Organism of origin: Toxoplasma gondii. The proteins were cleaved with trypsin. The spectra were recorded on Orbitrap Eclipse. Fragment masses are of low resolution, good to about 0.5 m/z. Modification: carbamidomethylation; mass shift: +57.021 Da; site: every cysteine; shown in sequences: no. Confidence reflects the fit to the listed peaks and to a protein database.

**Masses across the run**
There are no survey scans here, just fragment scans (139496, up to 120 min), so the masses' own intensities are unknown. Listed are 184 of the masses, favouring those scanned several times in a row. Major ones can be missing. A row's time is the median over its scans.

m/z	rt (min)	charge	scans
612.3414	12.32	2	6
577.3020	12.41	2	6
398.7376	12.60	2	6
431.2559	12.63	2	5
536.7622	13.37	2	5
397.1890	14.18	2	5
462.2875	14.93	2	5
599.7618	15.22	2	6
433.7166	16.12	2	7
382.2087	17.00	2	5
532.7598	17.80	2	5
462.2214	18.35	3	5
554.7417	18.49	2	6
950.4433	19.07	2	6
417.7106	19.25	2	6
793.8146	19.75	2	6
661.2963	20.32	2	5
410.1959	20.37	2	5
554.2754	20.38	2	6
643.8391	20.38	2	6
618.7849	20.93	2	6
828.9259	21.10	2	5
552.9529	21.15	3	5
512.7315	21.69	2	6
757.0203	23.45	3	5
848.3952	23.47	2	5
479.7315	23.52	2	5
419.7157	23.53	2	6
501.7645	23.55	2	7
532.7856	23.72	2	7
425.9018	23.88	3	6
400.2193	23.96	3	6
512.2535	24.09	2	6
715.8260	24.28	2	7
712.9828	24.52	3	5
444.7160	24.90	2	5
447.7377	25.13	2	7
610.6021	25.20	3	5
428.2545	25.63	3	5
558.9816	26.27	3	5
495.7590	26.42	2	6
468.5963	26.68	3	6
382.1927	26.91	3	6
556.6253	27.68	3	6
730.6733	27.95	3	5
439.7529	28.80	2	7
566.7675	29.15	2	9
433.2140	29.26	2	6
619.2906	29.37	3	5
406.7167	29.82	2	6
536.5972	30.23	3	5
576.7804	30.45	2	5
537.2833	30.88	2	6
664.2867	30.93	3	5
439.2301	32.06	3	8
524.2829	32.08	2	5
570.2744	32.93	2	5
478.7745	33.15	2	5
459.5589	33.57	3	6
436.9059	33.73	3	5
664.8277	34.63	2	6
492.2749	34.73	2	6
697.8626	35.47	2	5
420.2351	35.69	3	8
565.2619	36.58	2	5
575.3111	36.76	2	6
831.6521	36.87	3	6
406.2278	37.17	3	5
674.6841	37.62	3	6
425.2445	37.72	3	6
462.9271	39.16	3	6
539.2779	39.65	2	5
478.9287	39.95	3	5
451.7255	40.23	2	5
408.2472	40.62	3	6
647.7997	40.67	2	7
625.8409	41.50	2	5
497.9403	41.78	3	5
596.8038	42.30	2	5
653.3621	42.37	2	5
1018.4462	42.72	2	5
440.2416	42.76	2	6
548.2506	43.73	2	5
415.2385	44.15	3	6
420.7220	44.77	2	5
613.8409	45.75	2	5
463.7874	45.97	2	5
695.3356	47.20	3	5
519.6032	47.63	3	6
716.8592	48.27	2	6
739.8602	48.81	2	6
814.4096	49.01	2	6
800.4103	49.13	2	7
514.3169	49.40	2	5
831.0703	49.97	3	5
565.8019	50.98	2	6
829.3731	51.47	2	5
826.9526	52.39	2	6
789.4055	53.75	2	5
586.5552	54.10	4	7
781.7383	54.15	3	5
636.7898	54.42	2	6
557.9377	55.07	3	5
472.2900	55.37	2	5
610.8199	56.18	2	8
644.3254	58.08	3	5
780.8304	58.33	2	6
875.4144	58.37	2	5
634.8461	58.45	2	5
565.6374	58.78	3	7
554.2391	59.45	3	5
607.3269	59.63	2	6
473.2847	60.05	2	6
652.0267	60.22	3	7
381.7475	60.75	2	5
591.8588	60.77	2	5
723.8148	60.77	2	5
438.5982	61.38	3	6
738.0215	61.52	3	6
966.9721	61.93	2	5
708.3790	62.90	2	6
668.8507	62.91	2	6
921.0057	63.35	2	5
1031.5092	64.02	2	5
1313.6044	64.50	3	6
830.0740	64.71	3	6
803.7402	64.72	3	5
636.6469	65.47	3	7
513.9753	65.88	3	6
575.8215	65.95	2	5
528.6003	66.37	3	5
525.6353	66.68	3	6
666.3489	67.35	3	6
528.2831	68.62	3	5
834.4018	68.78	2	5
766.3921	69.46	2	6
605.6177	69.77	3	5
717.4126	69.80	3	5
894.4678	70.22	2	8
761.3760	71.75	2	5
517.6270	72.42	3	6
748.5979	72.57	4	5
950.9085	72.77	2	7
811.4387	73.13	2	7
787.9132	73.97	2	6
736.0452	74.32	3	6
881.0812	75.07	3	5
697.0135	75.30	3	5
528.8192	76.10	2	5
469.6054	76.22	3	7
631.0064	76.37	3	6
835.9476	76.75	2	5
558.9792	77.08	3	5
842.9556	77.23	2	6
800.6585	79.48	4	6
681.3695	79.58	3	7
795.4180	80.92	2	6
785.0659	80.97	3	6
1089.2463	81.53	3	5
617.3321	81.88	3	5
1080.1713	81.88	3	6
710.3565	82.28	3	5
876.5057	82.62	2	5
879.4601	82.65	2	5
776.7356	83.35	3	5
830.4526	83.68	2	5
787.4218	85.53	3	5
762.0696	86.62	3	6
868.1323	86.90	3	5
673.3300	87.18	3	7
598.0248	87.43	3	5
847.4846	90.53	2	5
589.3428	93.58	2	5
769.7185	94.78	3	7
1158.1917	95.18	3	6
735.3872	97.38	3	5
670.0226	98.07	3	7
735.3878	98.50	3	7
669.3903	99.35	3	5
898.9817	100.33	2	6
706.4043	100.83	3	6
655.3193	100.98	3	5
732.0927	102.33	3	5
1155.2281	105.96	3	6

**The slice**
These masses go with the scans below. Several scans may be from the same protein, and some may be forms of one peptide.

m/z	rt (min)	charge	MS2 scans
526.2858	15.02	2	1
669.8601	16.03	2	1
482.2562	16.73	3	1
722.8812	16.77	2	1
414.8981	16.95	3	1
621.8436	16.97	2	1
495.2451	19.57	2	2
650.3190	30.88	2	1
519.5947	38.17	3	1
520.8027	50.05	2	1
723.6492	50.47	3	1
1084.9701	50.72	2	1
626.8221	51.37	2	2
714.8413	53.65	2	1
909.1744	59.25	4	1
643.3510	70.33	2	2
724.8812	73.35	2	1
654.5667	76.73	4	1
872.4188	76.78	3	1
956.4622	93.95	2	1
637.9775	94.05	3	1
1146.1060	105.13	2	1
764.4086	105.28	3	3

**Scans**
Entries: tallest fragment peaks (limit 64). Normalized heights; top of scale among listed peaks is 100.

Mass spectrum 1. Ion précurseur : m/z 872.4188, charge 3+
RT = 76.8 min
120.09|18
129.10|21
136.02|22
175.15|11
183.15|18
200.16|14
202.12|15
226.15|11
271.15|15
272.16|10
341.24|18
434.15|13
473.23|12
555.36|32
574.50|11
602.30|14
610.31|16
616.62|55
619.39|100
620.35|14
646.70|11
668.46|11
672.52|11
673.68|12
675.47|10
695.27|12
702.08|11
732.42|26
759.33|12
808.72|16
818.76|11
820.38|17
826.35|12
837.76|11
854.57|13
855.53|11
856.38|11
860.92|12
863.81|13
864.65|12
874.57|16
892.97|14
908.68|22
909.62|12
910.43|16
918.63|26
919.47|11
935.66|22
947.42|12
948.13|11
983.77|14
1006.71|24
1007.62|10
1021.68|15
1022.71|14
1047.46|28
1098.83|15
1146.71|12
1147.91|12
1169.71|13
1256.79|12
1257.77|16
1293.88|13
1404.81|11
What each peak is:
ion	m/z
y1	175.15
y4	473.23
y5	574.50
y6	673.68
y8	935.66
y9	1006.71
y10	1169.71
y11	1256.79
y17++	910.43
b5	668.46
b7	854.57
b18++	1021.68
y8-NH3	918.63
imm. F	120.09
imm. Y	136.02
y8-NH3 isotope	919.47
y9 isotope	1007.62
Candidate: FKDYNEGGDGYLSYADFVTGIKR (prob. 99%)

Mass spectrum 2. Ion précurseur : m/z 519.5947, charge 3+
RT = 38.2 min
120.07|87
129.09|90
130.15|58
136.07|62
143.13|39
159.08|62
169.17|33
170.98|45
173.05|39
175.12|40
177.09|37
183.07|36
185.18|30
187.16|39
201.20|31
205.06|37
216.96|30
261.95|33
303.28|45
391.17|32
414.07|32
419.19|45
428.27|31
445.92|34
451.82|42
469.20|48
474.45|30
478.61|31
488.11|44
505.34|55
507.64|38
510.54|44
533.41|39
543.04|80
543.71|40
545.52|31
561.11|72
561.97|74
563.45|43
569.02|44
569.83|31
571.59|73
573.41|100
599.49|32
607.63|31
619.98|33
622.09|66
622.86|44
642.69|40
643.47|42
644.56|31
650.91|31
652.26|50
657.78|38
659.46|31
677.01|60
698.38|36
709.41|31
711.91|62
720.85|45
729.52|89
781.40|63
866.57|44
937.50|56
What each peak is:
ion	m/z
y2	303.28
y4	505.34
y5	652.26
y6	781.40
y8	937.50
y8++	469.20
y9++	543.04
y10++	571.59
y11++	622.09
y13++	729.52
b2	187.16
y1-H2O	129.09
a2	159.08
imm. F	120.07
Candidate: VSQTGFGVEFSDRK (prob. 99%)

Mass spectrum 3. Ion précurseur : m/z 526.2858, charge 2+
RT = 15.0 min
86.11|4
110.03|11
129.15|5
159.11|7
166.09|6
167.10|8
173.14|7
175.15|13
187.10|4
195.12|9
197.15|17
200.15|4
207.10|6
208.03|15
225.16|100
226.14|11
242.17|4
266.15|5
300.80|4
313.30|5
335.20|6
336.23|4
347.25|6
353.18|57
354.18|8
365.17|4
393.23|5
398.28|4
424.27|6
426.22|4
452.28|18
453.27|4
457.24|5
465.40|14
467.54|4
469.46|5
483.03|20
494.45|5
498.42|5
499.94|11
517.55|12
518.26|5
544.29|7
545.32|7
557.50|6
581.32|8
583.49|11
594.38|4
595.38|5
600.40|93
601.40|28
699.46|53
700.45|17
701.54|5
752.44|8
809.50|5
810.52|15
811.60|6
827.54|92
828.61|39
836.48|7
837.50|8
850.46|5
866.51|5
What each peak is:
ion	m/z
y1	175.15
y5	600.40
y5++	300.80
y6	699.46
y7	827.54
y8++	483.03
b2	225.16
b3	353.18
b4	452.28
y7-H2O	809.50
y7-NH3	810.52
b2-H2O	207.10
b3-H2O	335.20
a2	197.15
a4	424.27
parent-H2O++	517.55
imm. L/I	86.11
imm. H	110.03
b3 isotope	354.18
b4 isotope	453.27
y5 isotope	601.40
y6 isotope	700.45
y7-NH3 isotope	811.60
y7 isotope	828.61
Candidate: SHQVPTNLR (prob. 99%)

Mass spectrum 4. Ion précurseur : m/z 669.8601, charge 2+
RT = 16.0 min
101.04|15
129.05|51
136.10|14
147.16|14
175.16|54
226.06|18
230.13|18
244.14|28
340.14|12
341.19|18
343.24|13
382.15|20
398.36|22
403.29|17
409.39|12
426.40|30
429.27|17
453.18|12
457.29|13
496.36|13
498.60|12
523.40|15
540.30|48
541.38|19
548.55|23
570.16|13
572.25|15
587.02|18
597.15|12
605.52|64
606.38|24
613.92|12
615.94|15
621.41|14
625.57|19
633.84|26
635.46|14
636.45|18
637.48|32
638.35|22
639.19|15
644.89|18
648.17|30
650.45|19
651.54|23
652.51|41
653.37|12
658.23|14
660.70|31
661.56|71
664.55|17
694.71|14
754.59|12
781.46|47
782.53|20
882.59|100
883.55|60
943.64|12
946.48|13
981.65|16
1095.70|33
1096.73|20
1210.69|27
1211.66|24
What each peak is:
ion	m/z
y1	175.16
y3	403.29
y4	540.30
y6	781.46
y7	882.59
y8	981.65
y9	1095.70
y9++	548.55
y10	1210.69
b2	244.14
b4	457.29
b2-H2O	226.06
b3-H2O	340.14
b3-NH3	341.19
a1	101.04
a4	429.27
parent-H2O++	660.70
y4 isotope	541.38
y6 isotope	782.53
y7 isotope	883.55
y9 isotope	1096.73
y10 isotope	1211.66
Candidate: KDNVTLQHIDR (prob. 99%)

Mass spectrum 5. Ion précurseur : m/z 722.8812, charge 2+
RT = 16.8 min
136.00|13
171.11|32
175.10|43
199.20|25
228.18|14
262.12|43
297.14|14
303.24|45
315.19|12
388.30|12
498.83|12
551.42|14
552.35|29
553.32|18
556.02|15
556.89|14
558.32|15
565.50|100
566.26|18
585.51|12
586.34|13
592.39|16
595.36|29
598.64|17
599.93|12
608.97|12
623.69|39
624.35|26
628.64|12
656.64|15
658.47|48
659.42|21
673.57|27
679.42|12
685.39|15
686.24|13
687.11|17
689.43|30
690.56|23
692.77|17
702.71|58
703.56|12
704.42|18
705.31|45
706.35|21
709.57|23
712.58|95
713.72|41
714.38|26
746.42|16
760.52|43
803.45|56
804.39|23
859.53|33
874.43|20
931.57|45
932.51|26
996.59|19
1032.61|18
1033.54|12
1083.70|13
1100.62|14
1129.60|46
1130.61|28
What each peak is:
ion	m/z
y1	175.10
y2	303.24
y6	760.52
y7	859.53
y8	996.59
y8++	498.83
y9	1083.70
y11++	673.57
b2	199.20
b5	586.34
b6	685.39
a2	171.11
a5	558.32
imm. Y	136.00
Candidate: VVYSHVINDDKR (prob. 99%)

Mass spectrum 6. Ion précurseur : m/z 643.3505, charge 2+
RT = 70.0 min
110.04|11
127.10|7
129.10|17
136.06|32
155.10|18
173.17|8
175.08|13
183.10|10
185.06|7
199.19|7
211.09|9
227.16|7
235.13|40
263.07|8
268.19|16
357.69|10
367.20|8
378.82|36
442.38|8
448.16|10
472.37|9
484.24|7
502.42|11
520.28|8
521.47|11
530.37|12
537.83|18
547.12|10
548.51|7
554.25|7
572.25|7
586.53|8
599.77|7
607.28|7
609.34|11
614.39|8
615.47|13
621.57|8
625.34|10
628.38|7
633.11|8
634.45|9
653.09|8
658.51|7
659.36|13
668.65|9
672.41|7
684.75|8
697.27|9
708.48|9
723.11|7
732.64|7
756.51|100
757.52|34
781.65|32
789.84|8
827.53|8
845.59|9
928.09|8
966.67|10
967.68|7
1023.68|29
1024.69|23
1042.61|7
What each peak is:
ion	m/z
y6	659.36
y7	756.51
y7++	378.82
y9	966.67
y10	1023.68
b5	530.37
y1-H2O	129.10
b6-H2O	609.34
a2	235.13
a5	502.42
parent-H2O++	634.45
y7 isotope	757.52
y9 isotope	967.68
y10 isotope	1024.69
Candidate: YVGPLPPNPFGK (prob. 90%)

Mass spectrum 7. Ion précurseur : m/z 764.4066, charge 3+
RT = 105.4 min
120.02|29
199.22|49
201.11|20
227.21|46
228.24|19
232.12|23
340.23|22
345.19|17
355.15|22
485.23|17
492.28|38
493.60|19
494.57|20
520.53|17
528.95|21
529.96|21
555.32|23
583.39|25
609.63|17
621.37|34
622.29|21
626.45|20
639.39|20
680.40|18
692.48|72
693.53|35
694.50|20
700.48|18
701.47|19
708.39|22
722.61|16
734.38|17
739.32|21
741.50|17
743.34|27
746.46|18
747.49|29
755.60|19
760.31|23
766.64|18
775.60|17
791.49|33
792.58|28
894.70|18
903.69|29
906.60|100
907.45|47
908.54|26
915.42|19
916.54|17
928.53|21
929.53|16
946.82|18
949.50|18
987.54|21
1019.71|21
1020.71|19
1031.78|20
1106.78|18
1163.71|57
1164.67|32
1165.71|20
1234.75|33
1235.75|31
What each peak is:
ion	m/z
y2	232.12
y3	345.19
y4	492.28
y5	621.37
y6	692.48
y7	791.49
y8	906.60
y9	1019.71
y10	1106.78
y11	1163.71
y12	1234.75
y18++	903.69
b2	227.21
b6	583.39
b9	915.42
b11-H2O++	520.53
a2	199.22
a7	626.45
imm. F	120.02
y8 isotope	907.45
y11 isotope	1164.67
y12 isotope	1235.75
Candidate: LITASPAFNAAAGSIDVAEFLGR (prob. 99%)

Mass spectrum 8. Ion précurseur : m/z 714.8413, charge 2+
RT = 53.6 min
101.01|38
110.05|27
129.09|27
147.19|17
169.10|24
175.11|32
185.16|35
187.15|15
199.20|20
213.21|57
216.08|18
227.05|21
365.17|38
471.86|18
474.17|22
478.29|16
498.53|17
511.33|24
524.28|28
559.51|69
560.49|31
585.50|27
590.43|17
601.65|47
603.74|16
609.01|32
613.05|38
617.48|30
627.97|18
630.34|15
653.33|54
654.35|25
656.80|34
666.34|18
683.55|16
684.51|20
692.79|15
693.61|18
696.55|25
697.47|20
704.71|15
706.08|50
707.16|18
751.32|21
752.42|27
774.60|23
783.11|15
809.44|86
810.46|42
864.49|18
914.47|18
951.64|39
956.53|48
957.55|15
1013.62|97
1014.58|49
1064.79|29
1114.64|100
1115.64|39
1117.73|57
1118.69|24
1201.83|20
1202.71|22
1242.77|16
Relative to scan 2, the neutral mass is about 128.09 Da lighter. Shared peaks include scan 2's b2. Moved by the same mass: scan 2's y2 to 175.11 (y1 here), y5 to 524.28 (y4 here), y6 to 653.33 (y5 here), y8 to 809.44 (y7 here).
What each peak is:
ion	m/z
y1	175.11
y4	524.28
y5	653.33
y6	752.42
y7	809.44
y8	956.53
y9	1013.62
y10	1114.64
y11	1242.77
b2	187.15
b2-H2O	169.10
parent-H2O++	706.08
y5 isotope	654.35
y7 isotope	810.46
y8 isotope	957.55
y9 isotope	1014.58
y10 isotope	1115.64
Candidate: VSQTGFGVEFSDR (prob. 99%)

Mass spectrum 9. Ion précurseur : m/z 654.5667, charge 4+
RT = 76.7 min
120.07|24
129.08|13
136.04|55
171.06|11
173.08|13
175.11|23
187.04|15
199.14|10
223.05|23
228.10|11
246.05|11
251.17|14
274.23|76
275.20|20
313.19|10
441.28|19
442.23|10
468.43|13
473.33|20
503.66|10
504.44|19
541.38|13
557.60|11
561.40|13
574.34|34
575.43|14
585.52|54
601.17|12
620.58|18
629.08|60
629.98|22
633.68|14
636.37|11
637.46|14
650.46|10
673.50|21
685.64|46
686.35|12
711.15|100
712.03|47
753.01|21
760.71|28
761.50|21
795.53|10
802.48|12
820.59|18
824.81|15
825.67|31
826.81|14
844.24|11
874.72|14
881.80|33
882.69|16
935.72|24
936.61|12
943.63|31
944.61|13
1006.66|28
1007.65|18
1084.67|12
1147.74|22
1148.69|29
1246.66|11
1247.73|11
Same neutral mass as scan 1, at another charge and at about the same time. Shared peaks include that scan's y1, y4, y5, y6, y8 and y9.
What each peak is:
ion	m/z
y1	175.11
y4	473.33
y5	574.34
y6	673.50
y7	820.59
y8	935.72
y8++	468.43
y9	1006.66
y10++	585.52
y11++	629.08
y12++	685.64
y14++	795.53
y16++	881.80
b11	1246.66
y7-H2O	802.48
imm. F	120.07
imm. Y	136.04
y5 isotope	575.43
y8 isotope	936.61
y9 isotope	1007.65
b11 isotope	1247.73
Candidate: FKDYNEGGDGYLSYADFVTGIKR (prob. 99%)

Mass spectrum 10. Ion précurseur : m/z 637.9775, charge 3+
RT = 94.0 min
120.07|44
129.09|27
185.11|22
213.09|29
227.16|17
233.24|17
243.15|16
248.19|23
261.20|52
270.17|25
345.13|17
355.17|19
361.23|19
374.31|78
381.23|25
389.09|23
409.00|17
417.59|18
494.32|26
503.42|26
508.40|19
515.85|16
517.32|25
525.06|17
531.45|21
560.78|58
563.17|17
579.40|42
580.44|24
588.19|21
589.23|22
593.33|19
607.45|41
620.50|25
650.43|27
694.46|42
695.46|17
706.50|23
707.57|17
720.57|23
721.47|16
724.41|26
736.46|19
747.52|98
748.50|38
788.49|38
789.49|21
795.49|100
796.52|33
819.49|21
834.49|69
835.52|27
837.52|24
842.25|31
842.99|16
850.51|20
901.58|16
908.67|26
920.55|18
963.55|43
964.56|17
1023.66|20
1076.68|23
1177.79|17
What each peak is:
ion	m/z
y2	248.19
y3	361.23
y4	508.40
y5	579.40
y6	694.46
y7	795.49
y8	908.67
y9	1023.66
y10++	560.78
y11	1177.79
y11++	589.23
b2	129.09
b5	517.32
b6	588.19
imm. F	120.07
y6 isotope	695.46
y7 isotope	796.52
Candidate: GADCIAFGPDITDAFLTK (prob. 99%)

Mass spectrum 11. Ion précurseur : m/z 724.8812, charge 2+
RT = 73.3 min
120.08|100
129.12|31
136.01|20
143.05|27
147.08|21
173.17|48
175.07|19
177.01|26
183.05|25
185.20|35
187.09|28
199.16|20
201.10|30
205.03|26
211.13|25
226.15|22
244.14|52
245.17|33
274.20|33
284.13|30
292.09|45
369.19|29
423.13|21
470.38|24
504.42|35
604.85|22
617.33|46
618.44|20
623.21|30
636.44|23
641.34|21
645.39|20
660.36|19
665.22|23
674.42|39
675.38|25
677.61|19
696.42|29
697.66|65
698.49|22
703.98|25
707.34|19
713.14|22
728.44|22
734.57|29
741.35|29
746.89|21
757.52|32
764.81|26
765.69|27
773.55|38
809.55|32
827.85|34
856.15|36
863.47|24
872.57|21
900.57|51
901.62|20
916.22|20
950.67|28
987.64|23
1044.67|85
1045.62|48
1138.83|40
What each peak is:
ion	m/z
y1	147.08
y2	284.13
y4	504.42
y6	674.42
y7	773.55
y8	872.57
y9	987.64
y10	1044.67
y12++	623.21
y13++	696.42
b2	205.03
b3	292.09
y1-H2O	129.12
b2-H2O	187.09
b3-H2O	274.20
b8-H2O	757.52
a2	177.01
imm. F	120.08
imm. Y	136.01
y10 isotope	1045.62
Candidate: GFSIGDVVAVYGHK (prob. 99%)

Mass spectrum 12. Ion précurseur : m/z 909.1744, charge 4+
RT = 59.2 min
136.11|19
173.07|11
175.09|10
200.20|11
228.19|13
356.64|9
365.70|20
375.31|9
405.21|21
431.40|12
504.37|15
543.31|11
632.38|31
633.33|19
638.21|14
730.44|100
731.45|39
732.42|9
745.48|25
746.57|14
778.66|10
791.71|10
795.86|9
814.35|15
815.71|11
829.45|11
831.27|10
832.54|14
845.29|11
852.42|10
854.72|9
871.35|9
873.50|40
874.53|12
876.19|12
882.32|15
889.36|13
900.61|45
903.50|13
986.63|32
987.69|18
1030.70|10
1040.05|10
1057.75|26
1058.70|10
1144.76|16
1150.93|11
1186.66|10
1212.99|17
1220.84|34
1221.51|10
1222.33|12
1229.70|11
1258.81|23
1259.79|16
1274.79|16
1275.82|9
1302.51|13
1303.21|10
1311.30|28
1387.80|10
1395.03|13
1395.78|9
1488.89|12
What each peak is:
ion	m/z
y1	175.09
y7	730.44
y7++	365.70
y8	829.45
y9	900.61
y12++	632.38
y24+++	889.36
b19++	1150.93
b21++	1229.70
b22++	1311.30
y19-H2O++	1030.70
b7-H2O	852.42
b21-H2O++	1220.84
imm. Y	136.11
y7 isotope	731.45
Candidate: QIHEQSM[Oxidation]VDTLEETNERDQASYLAVPGTDANR (prob. 90%)

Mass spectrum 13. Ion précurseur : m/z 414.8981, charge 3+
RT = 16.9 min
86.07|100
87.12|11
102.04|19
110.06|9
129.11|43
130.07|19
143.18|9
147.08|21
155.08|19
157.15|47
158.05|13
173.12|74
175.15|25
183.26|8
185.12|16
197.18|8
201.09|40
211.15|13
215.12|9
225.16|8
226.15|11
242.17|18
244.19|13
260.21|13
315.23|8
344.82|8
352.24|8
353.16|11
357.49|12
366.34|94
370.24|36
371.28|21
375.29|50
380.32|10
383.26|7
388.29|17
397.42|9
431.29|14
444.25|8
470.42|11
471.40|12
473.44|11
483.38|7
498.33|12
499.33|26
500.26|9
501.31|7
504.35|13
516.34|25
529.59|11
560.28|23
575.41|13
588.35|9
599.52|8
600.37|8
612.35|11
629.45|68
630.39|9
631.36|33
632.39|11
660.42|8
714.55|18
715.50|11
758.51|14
What each peak is:
ion	m/z
y1	175.15
y4	431.29
y5	560.28
y6	631.36
y7++	380.32
y9++	473.44
b2	185.12
b6	612.35
a2 or y1-H2O	157.15
imm. L/I	86.07
y6 isotope	632.39
Candidate: AILADKAEAANR (prob. 99%)

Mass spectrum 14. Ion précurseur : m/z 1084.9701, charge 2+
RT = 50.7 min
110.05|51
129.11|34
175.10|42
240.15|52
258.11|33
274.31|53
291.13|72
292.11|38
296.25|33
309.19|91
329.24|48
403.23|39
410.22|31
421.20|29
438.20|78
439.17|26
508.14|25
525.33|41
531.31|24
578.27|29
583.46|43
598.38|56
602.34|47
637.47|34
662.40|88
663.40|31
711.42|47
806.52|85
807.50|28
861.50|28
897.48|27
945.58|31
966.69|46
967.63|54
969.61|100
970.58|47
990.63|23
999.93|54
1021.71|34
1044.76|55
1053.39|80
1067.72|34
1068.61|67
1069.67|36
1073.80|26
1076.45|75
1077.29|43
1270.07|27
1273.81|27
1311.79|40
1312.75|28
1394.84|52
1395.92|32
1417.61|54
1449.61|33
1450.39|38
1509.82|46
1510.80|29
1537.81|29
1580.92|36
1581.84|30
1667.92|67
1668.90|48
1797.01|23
What each peak is:
ion	m/z
y1	175.10
y2	274.31
y3	403.23
y4	531.31
y5	602.34
y7	806.52
y8	969.61
y9	1068.61
y11	1311.79
b3	309.19
b4	438.20
b5	525.33
b7	711.42
y17-H2O++	990.63
b3-H2O	291.13
b4-NH3	421.20
b5-NH3	508.14
b6-H2O	578.27
a4	410.22
imm. H	110.05
b4 isotope	439.17
y7 isotope	807.50
y8 isotope	970.58
y9 isotope	1069.67
y11 isotope	1312.75
Candidate: GNHESADM[Oxidation]NEVYGFAQEVR (prob. 99%)

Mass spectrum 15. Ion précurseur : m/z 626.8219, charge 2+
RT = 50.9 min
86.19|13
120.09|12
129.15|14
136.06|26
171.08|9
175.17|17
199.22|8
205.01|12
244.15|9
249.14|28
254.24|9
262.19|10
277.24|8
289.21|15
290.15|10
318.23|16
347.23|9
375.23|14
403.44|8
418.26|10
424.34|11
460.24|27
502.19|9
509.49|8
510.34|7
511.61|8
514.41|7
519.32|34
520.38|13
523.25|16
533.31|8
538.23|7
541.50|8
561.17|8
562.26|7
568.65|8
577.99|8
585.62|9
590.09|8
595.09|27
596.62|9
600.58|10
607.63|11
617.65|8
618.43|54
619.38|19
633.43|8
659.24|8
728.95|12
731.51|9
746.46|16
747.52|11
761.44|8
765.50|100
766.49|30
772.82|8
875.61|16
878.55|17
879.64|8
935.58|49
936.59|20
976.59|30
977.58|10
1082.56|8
What each peak is:
ion	m/z
y1	175.17
y2	289.21
y3	418.26
y4	519.32
y5	618.43
y6	765.50
y7	878.55
y8	935.58
y9	1082.56
b2	171.08
b3	318.23
b4	375.23
a4	347.23
imm. F	120.09
y4 isotope	520.38
y5 isotope	619.38
y6 isotope	766.49
y7 isotope	879.64
y8 isotope	936.59
Candidate: LGM[Oxidation]GLFVTENR (prob. 99%)

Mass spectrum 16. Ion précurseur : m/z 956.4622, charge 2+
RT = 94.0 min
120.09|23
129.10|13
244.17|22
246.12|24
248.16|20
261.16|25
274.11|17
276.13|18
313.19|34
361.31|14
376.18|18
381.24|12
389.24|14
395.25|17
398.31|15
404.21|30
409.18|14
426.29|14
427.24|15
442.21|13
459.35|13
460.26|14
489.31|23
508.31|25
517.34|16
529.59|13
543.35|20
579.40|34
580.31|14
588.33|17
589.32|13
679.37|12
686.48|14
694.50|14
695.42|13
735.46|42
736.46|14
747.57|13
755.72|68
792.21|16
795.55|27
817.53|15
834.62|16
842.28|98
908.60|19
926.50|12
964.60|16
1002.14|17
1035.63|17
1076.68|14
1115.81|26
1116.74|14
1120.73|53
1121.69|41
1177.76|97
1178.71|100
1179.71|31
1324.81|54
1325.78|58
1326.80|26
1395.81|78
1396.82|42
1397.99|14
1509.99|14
The same neutral mass as scan 10, at another charge and at about the same time. Recurring here: scan 10's y2, y3, y4, y5, y6, y7, y8 and y11.
What each peak is:
ion	m/z
y2	248.16
y3	361.31
y4	508.31
y5	579.40
y6	694.50
y7	795.55
y8	908.60
y10	1120.73
y11	1177.76
y12	1324.81
y13	1395.81
b2	129.10
b3	244.17
b4	404.21
b5	517.34
b6	588.33
b7	735.46
a4	376.18
a5	489.31
imm. F	120.09
y5 isotope	580.31
b7 isotope	736.46
y10 isotope	1121.69
y13 isotope	1396.82
Candidate: GADCIAFGPDITDAFLTK (prob. 99%)

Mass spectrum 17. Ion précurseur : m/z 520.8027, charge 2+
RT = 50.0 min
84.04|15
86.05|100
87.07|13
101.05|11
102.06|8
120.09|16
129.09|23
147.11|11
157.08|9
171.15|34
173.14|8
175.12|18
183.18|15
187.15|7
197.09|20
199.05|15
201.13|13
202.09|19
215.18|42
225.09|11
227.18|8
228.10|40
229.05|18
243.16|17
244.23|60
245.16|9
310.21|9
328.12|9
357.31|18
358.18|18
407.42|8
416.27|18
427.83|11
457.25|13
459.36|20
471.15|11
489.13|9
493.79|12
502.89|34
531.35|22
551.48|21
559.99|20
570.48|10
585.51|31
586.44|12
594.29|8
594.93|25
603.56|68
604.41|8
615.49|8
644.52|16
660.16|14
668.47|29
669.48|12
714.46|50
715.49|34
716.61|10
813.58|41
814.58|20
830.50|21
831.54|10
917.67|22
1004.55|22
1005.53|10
What each peak is:
ion	m/z
y1	147.11
y2	244.23
y3	357.31
y5	585.51
y6	714.46
y7	813.58
y7++	407.42
b2	129.09
b3	228.10
y2-NH3	227.18
a2	101.05
imm. L/I	86.05
y5 isotope	586.44
y7 isotope	814.58
Candidate: GAVVEVEIPK (prob. 99%)

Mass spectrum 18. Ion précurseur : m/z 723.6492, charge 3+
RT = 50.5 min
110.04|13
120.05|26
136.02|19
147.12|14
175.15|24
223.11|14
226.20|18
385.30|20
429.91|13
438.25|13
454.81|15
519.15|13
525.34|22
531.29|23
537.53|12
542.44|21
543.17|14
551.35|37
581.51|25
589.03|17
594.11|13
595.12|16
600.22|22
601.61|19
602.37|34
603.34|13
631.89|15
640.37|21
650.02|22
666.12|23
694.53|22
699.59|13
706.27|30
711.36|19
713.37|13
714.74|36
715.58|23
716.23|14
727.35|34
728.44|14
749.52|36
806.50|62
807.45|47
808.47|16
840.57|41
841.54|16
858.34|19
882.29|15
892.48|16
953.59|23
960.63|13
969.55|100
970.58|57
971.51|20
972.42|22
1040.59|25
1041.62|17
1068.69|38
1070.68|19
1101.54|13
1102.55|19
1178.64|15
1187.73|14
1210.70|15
Same neutral mass as scan 14, at another charge and at about the same time. The peaks in common include that scan's b5, b7, y1, y4, y5, y7, y8 and y9.
What each peak is:
ion	m/z
y1	175.15
y4	531.29
y5	602.37
y6	749.52
y7	806.50
y8	969.55
y9	1068.69
b4	438.25
b5	525.34
b7	711.36
b8	858.34
b8++	429.91
b9	972.42
b10	1101.54
b10++	551.35
y3-H2O	385.30
b10-H2O++	542.44
imm. H	110.04
imm. F	120.05
imm. Y	136.02
y5 isotope	603.34
y8 isotope	970.58
Candidate: GNHESADM[Oxidation]NEVYGFAQEVR (prob. 99%)

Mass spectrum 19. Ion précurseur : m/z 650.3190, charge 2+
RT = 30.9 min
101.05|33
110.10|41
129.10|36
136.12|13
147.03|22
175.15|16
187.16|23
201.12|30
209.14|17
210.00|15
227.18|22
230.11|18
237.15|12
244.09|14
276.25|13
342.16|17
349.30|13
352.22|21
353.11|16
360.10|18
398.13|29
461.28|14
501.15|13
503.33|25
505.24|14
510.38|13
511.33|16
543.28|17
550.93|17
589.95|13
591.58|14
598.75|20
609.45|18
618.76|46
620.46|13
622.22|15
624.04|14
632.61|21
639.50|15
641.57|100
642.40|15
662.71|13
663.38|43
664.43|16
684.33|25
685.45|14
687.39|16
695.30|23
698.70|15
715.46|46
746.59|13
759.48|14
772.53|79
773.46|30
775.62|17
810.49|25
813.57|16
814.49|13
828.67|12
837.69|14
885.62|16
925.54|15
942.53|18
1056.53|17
What each peak is:
ion	m/z
y1	175.15
y2	276.25
y4	503.33
y6	715.46
y7	772.53
y8	885.62
y10	1056.53
b2	244.09
b2-NH3	227.18
b4-NH3	398.13
b5-H2O	510.38
b5-NH3	511.33
a1	101.05
parent-H2O++	641.57
y7 isotope	773.46
Candidate: QDGNLGPDLNTR (prob. 99%)

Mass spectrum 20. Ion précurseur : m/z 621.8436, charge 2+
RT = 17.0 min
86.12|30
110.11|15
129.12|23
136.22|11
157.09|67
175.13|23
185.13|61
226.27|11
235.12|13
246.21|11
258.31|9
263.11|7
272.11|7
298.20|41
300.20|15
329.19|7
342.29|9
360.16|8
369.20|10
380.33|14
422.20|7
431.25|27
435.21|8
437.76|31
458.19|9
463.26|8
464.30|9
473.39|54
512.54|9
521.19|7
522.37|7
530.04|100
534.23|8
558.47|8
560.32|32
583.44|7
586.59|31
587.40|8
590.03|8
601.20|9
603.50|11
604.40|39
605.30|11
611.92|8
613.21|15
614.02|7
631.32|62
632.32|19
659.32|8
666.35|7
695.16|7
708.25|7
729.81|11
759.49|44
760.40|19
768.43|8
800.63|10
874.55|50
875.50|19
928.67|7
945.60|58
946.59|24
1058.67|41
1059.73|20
Same neutral mass as scan 13, at another charge and at about the same time. Shared peaks include scan 13's b2, y1, y4, y5, y6, y7++ and y9++.
What each peak is:
ion	m/z
y1	175.13
y3	360.16
y4	431.25
y5	560.32
y6	631.32
y7	759.49
y7++	380.33
y8	874.55
y8++	437.76
y9	945.60
y9++	473.39
y10	1058.67
y10++	530.04
y11++	586.59
b2	185.13
b3	298.20
b4	369.20
y2-NH3	272.11
y9-H2O++	464.30
b7-NH3	666.35
a2 or y1-H2O	157.09
y3-H2O or b7++	342.29
imm. L/I	86.12
y6 isotope	632.32
y7 isotope	760.40
y8 isotope	875.50
y9 isotope	946.59
y10 isotope	1059.73
Candidate: AILADKAEAANR (prob. 99%)

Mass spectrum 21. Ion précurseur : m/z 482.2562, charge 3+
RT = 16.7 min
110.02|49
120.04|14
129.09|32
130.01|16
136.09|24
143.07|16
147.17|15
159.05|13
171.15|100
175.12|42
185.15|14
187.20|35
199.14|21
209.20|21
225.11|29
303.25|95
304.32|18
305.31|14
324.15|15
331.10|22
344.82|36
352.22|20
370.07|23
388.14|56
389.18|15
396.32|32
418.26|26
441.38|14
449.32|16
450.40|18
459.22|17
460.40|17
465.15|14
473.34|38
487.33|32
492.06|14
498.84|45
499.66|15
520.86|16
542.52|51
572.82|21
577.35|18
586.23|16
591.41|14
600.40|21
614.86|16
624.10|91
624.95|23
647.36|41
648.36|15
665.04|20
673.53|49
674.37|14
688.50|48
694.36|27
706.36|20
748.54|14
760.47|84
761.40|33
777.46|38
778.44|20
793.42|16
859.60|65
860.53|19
Same neutral mass as scan 5, at another charge and at about the same time. Recurring here: scan 5's b2, y1, y2, y6, y7, y8++ and y11++.
What each peak is:
ion	m/z
y1	175.12
y2	303.25
y3	418.26
y5	647.36
y5++	324.15
y6	760.47
y7	859.60
y8++	498.84
y9++	542.52
y10++	624.10
y11++	673.53
b2	199.14
b4	449.32
a2	171.15
imm. H	110.02
imm. Y	136.09
y5 isotope	648.36
y6 isotope	761.40
y7 isotope	860.53
Candidate: VVYSHVINDDKR (prob. 99%)

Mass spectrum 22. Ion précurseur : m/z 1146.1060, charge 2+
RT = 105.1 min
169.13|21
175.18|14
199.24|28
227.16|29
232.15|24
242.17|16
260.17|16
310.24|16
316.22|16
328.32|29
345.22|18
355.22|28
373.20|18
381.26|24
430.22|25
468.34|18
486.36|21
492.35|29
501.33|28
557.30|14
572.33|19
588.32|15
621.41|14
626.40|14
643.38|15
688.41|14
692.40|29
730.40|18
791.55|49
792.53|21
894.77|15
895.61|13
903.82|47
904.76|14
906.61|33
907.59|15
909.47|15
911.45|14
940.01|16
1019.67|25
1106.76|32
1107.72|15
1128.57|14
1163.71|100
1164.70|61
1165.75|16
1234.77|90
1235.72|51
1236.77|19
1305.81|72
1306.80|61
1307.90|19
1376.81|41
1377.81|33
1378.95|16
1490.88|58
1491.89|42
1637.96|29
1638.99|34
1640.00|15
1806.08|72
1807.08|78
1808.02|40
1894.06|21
The same neutral mass as scan 7, at another charge and at about the same time. Shared peaks include that scan's y6, y7, y8, y9, y10, y11, y12 and y18++.
What each peak is:
ion	m/z
y1	175.18
y2	232.15
y3	345.22
y4	492.35
y5	621.41
y6	692.40
y7	791.55
y8	906.61
y9	1019.67
y10	1106.76
y11	1163.71
y12	1234.77
y13	1305.81
y14	1376.81
y15	1490.88
y16	1637.96
y18	1806.08
y18++	903.82
b2	227.16
b3	328.32
b5	486.36
b12	1128.57
y18-H2O++	894.77
b3-H2O	310.24
b4-H2O	381.26
b5-H2O	468.34
a2	199.24
a7	626.40
y7 isotope	792.53
y8 isotope	907.59
y10 isotope	1107.72
y11 isotope	1164.70
y12 isotope	1235.72
y13 isotope	1306.80
y14 isotope	1377.81
y15 isotope	1491.89
y16 isotope	1638.99
y18 isotope	1807.08
Candidate: LITASPAFNAAAGSIDVAEFLGR (prob. 99%)

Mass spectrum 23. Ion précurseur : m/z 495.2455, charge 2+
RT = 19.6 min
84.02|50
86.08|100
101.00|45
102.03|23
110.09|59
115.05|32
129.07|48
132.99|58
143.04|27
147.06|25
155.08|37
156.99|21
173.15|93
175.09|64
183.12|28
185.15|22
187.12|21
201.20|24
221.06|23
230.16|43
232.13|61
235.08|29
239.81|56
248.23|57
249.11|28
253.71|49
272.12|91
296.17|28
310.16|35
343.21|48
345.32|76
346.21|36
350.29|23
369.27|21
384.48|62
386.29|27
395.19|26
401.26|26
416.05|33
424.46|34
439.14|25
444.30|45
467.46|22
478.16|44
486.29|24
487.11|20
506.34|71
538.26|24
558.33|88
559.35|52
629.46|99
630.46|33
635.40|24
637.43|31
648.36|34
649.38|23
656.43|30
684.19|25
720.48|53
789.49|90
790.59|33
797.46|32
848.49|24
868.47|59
What each peak is:
ion	m/z
y1	175.09
y2	232.13
y3	345.32
y4	444.30
y5	558.33
y6	629.46
y7	789.49
y7++	395.19
b2	201.20
b2-H2O	183.12
a2	173.15
parent-H2O++	486.29
imm. L/I	86.08
y6 isotope	630.46
y7 isotope	790.59
Candidate: EACANVLGR (prob. 99%)

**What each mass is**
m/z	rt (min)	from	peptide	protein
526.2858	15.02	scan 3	SHQVPTNLR	Serine/threonine-protein phosphatase (S8GAA8)
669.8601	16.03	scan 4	KDNVTLQHIDR	Serine/threonine-protein phosphatase (S8GAA8)
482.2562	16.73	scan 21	VVYSHVINDDKR	Serine/threonine-protein phosphatase (S8GAA8)
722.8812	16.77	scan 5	VVYSHVINDDKR	Serine/threonine-protein phosphatase (S8GAA8)
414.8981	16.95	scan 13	AILADKAEAANR	Serine/threonine-protein phosphatase (S8GAA8)
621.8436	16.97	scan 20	AILADKAEAANR	Serine/threonine-protein phosphatase (S8GAA8)
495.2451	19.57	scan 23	EACANVLGR	Serine/threonine-protein phosphatase (S8GAA8)
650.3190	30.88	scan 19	QDGNLGPDLNTR	Serine/threonine-protein phosphatase (S8GAA8)
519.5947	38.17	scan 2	VSQTGFGVEFSDRK	Serine/threonine-protein phosphatase (S8GAA8)
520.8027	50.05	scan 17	GAVVEVEIPK	Serine/threonine-protein phosphatase (S8GAA8)
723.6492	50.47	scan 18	GNHESADM[Oxidation]NEVYGFAQEVR	Serine/threonine-protein phosphatase (S8GAA8)
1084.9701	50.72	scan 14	GNHESADM[Oxidation]NEVYGFAQEVR	Serine/threonine-protein phosphatase (S8GAA8)
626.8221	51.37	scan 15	LGM[Oxidation]GLFVTENR	Serine/threonine-protein phosphatase (S8GAA8)
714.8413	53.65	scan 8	VSQTGFGVEFSDR	Serine/threonine-protein phosphatase (S8GAA8)
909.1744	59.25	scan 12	QIHEQSM[Oxidation]VDTLEETNERDQASYLAVPGTDANR	Serine/threonine-protein phosphatase (S8GAA8)
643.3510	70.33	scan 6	YVGPLPPNPFGK	Serine/threonine-protein phosphatase (S8GAA8)
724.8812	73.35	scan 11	GFSIGDVVAVYGHK	Serine/threonine-protein phosphatase (S8GAA8)
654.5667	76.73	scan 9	FKDYNEGGDGYLSYADFVTGIKR	Serine/threonine-protein phosphatase (S8GAA8)
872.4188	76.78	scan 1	FKDYNEGGDGYLSYADFVTGIKR	Serine/threonine-protein phosphatase (S8GAA8)
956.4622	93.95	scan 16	GADCIAFGPDITDAFLTK	Serine/threonine-protein phosphatase (S8GAA8)
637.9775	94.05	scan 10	GADCIAFGPDITDAFLTK	Serine/threonine-protein phosphatase (S8GAA8)
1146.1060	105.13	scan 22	LITASPAFNAAAGSIDVAEFLGR	Serine/threonine-protein phosphatase (S8GAA8)
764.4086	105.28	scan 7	LITASPAFNAAAGSIDVAEFLGR	Serine/threonine-protein phosphatase (S8GAA8)

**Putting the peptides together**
- Scans 1, 2, 3, 4, 5, 6, 7, 8, 9, 10, 11, 12, 13, 14, 15, 16, 17, 18, 19, 20, 21, 22 and 23: 17 peptides of Serine/threonine-protein phosphatase (TGME49_251850, S8GAA8). These scans cover residues 2-15, 20-31, 35-48, 66-76, 141-172, 259-268, 339-357, 395-405, 444-461, 470-478, 608-616, 720-742, 745-756, 771-782, 789-800 and 815-837 of its 1034 residues.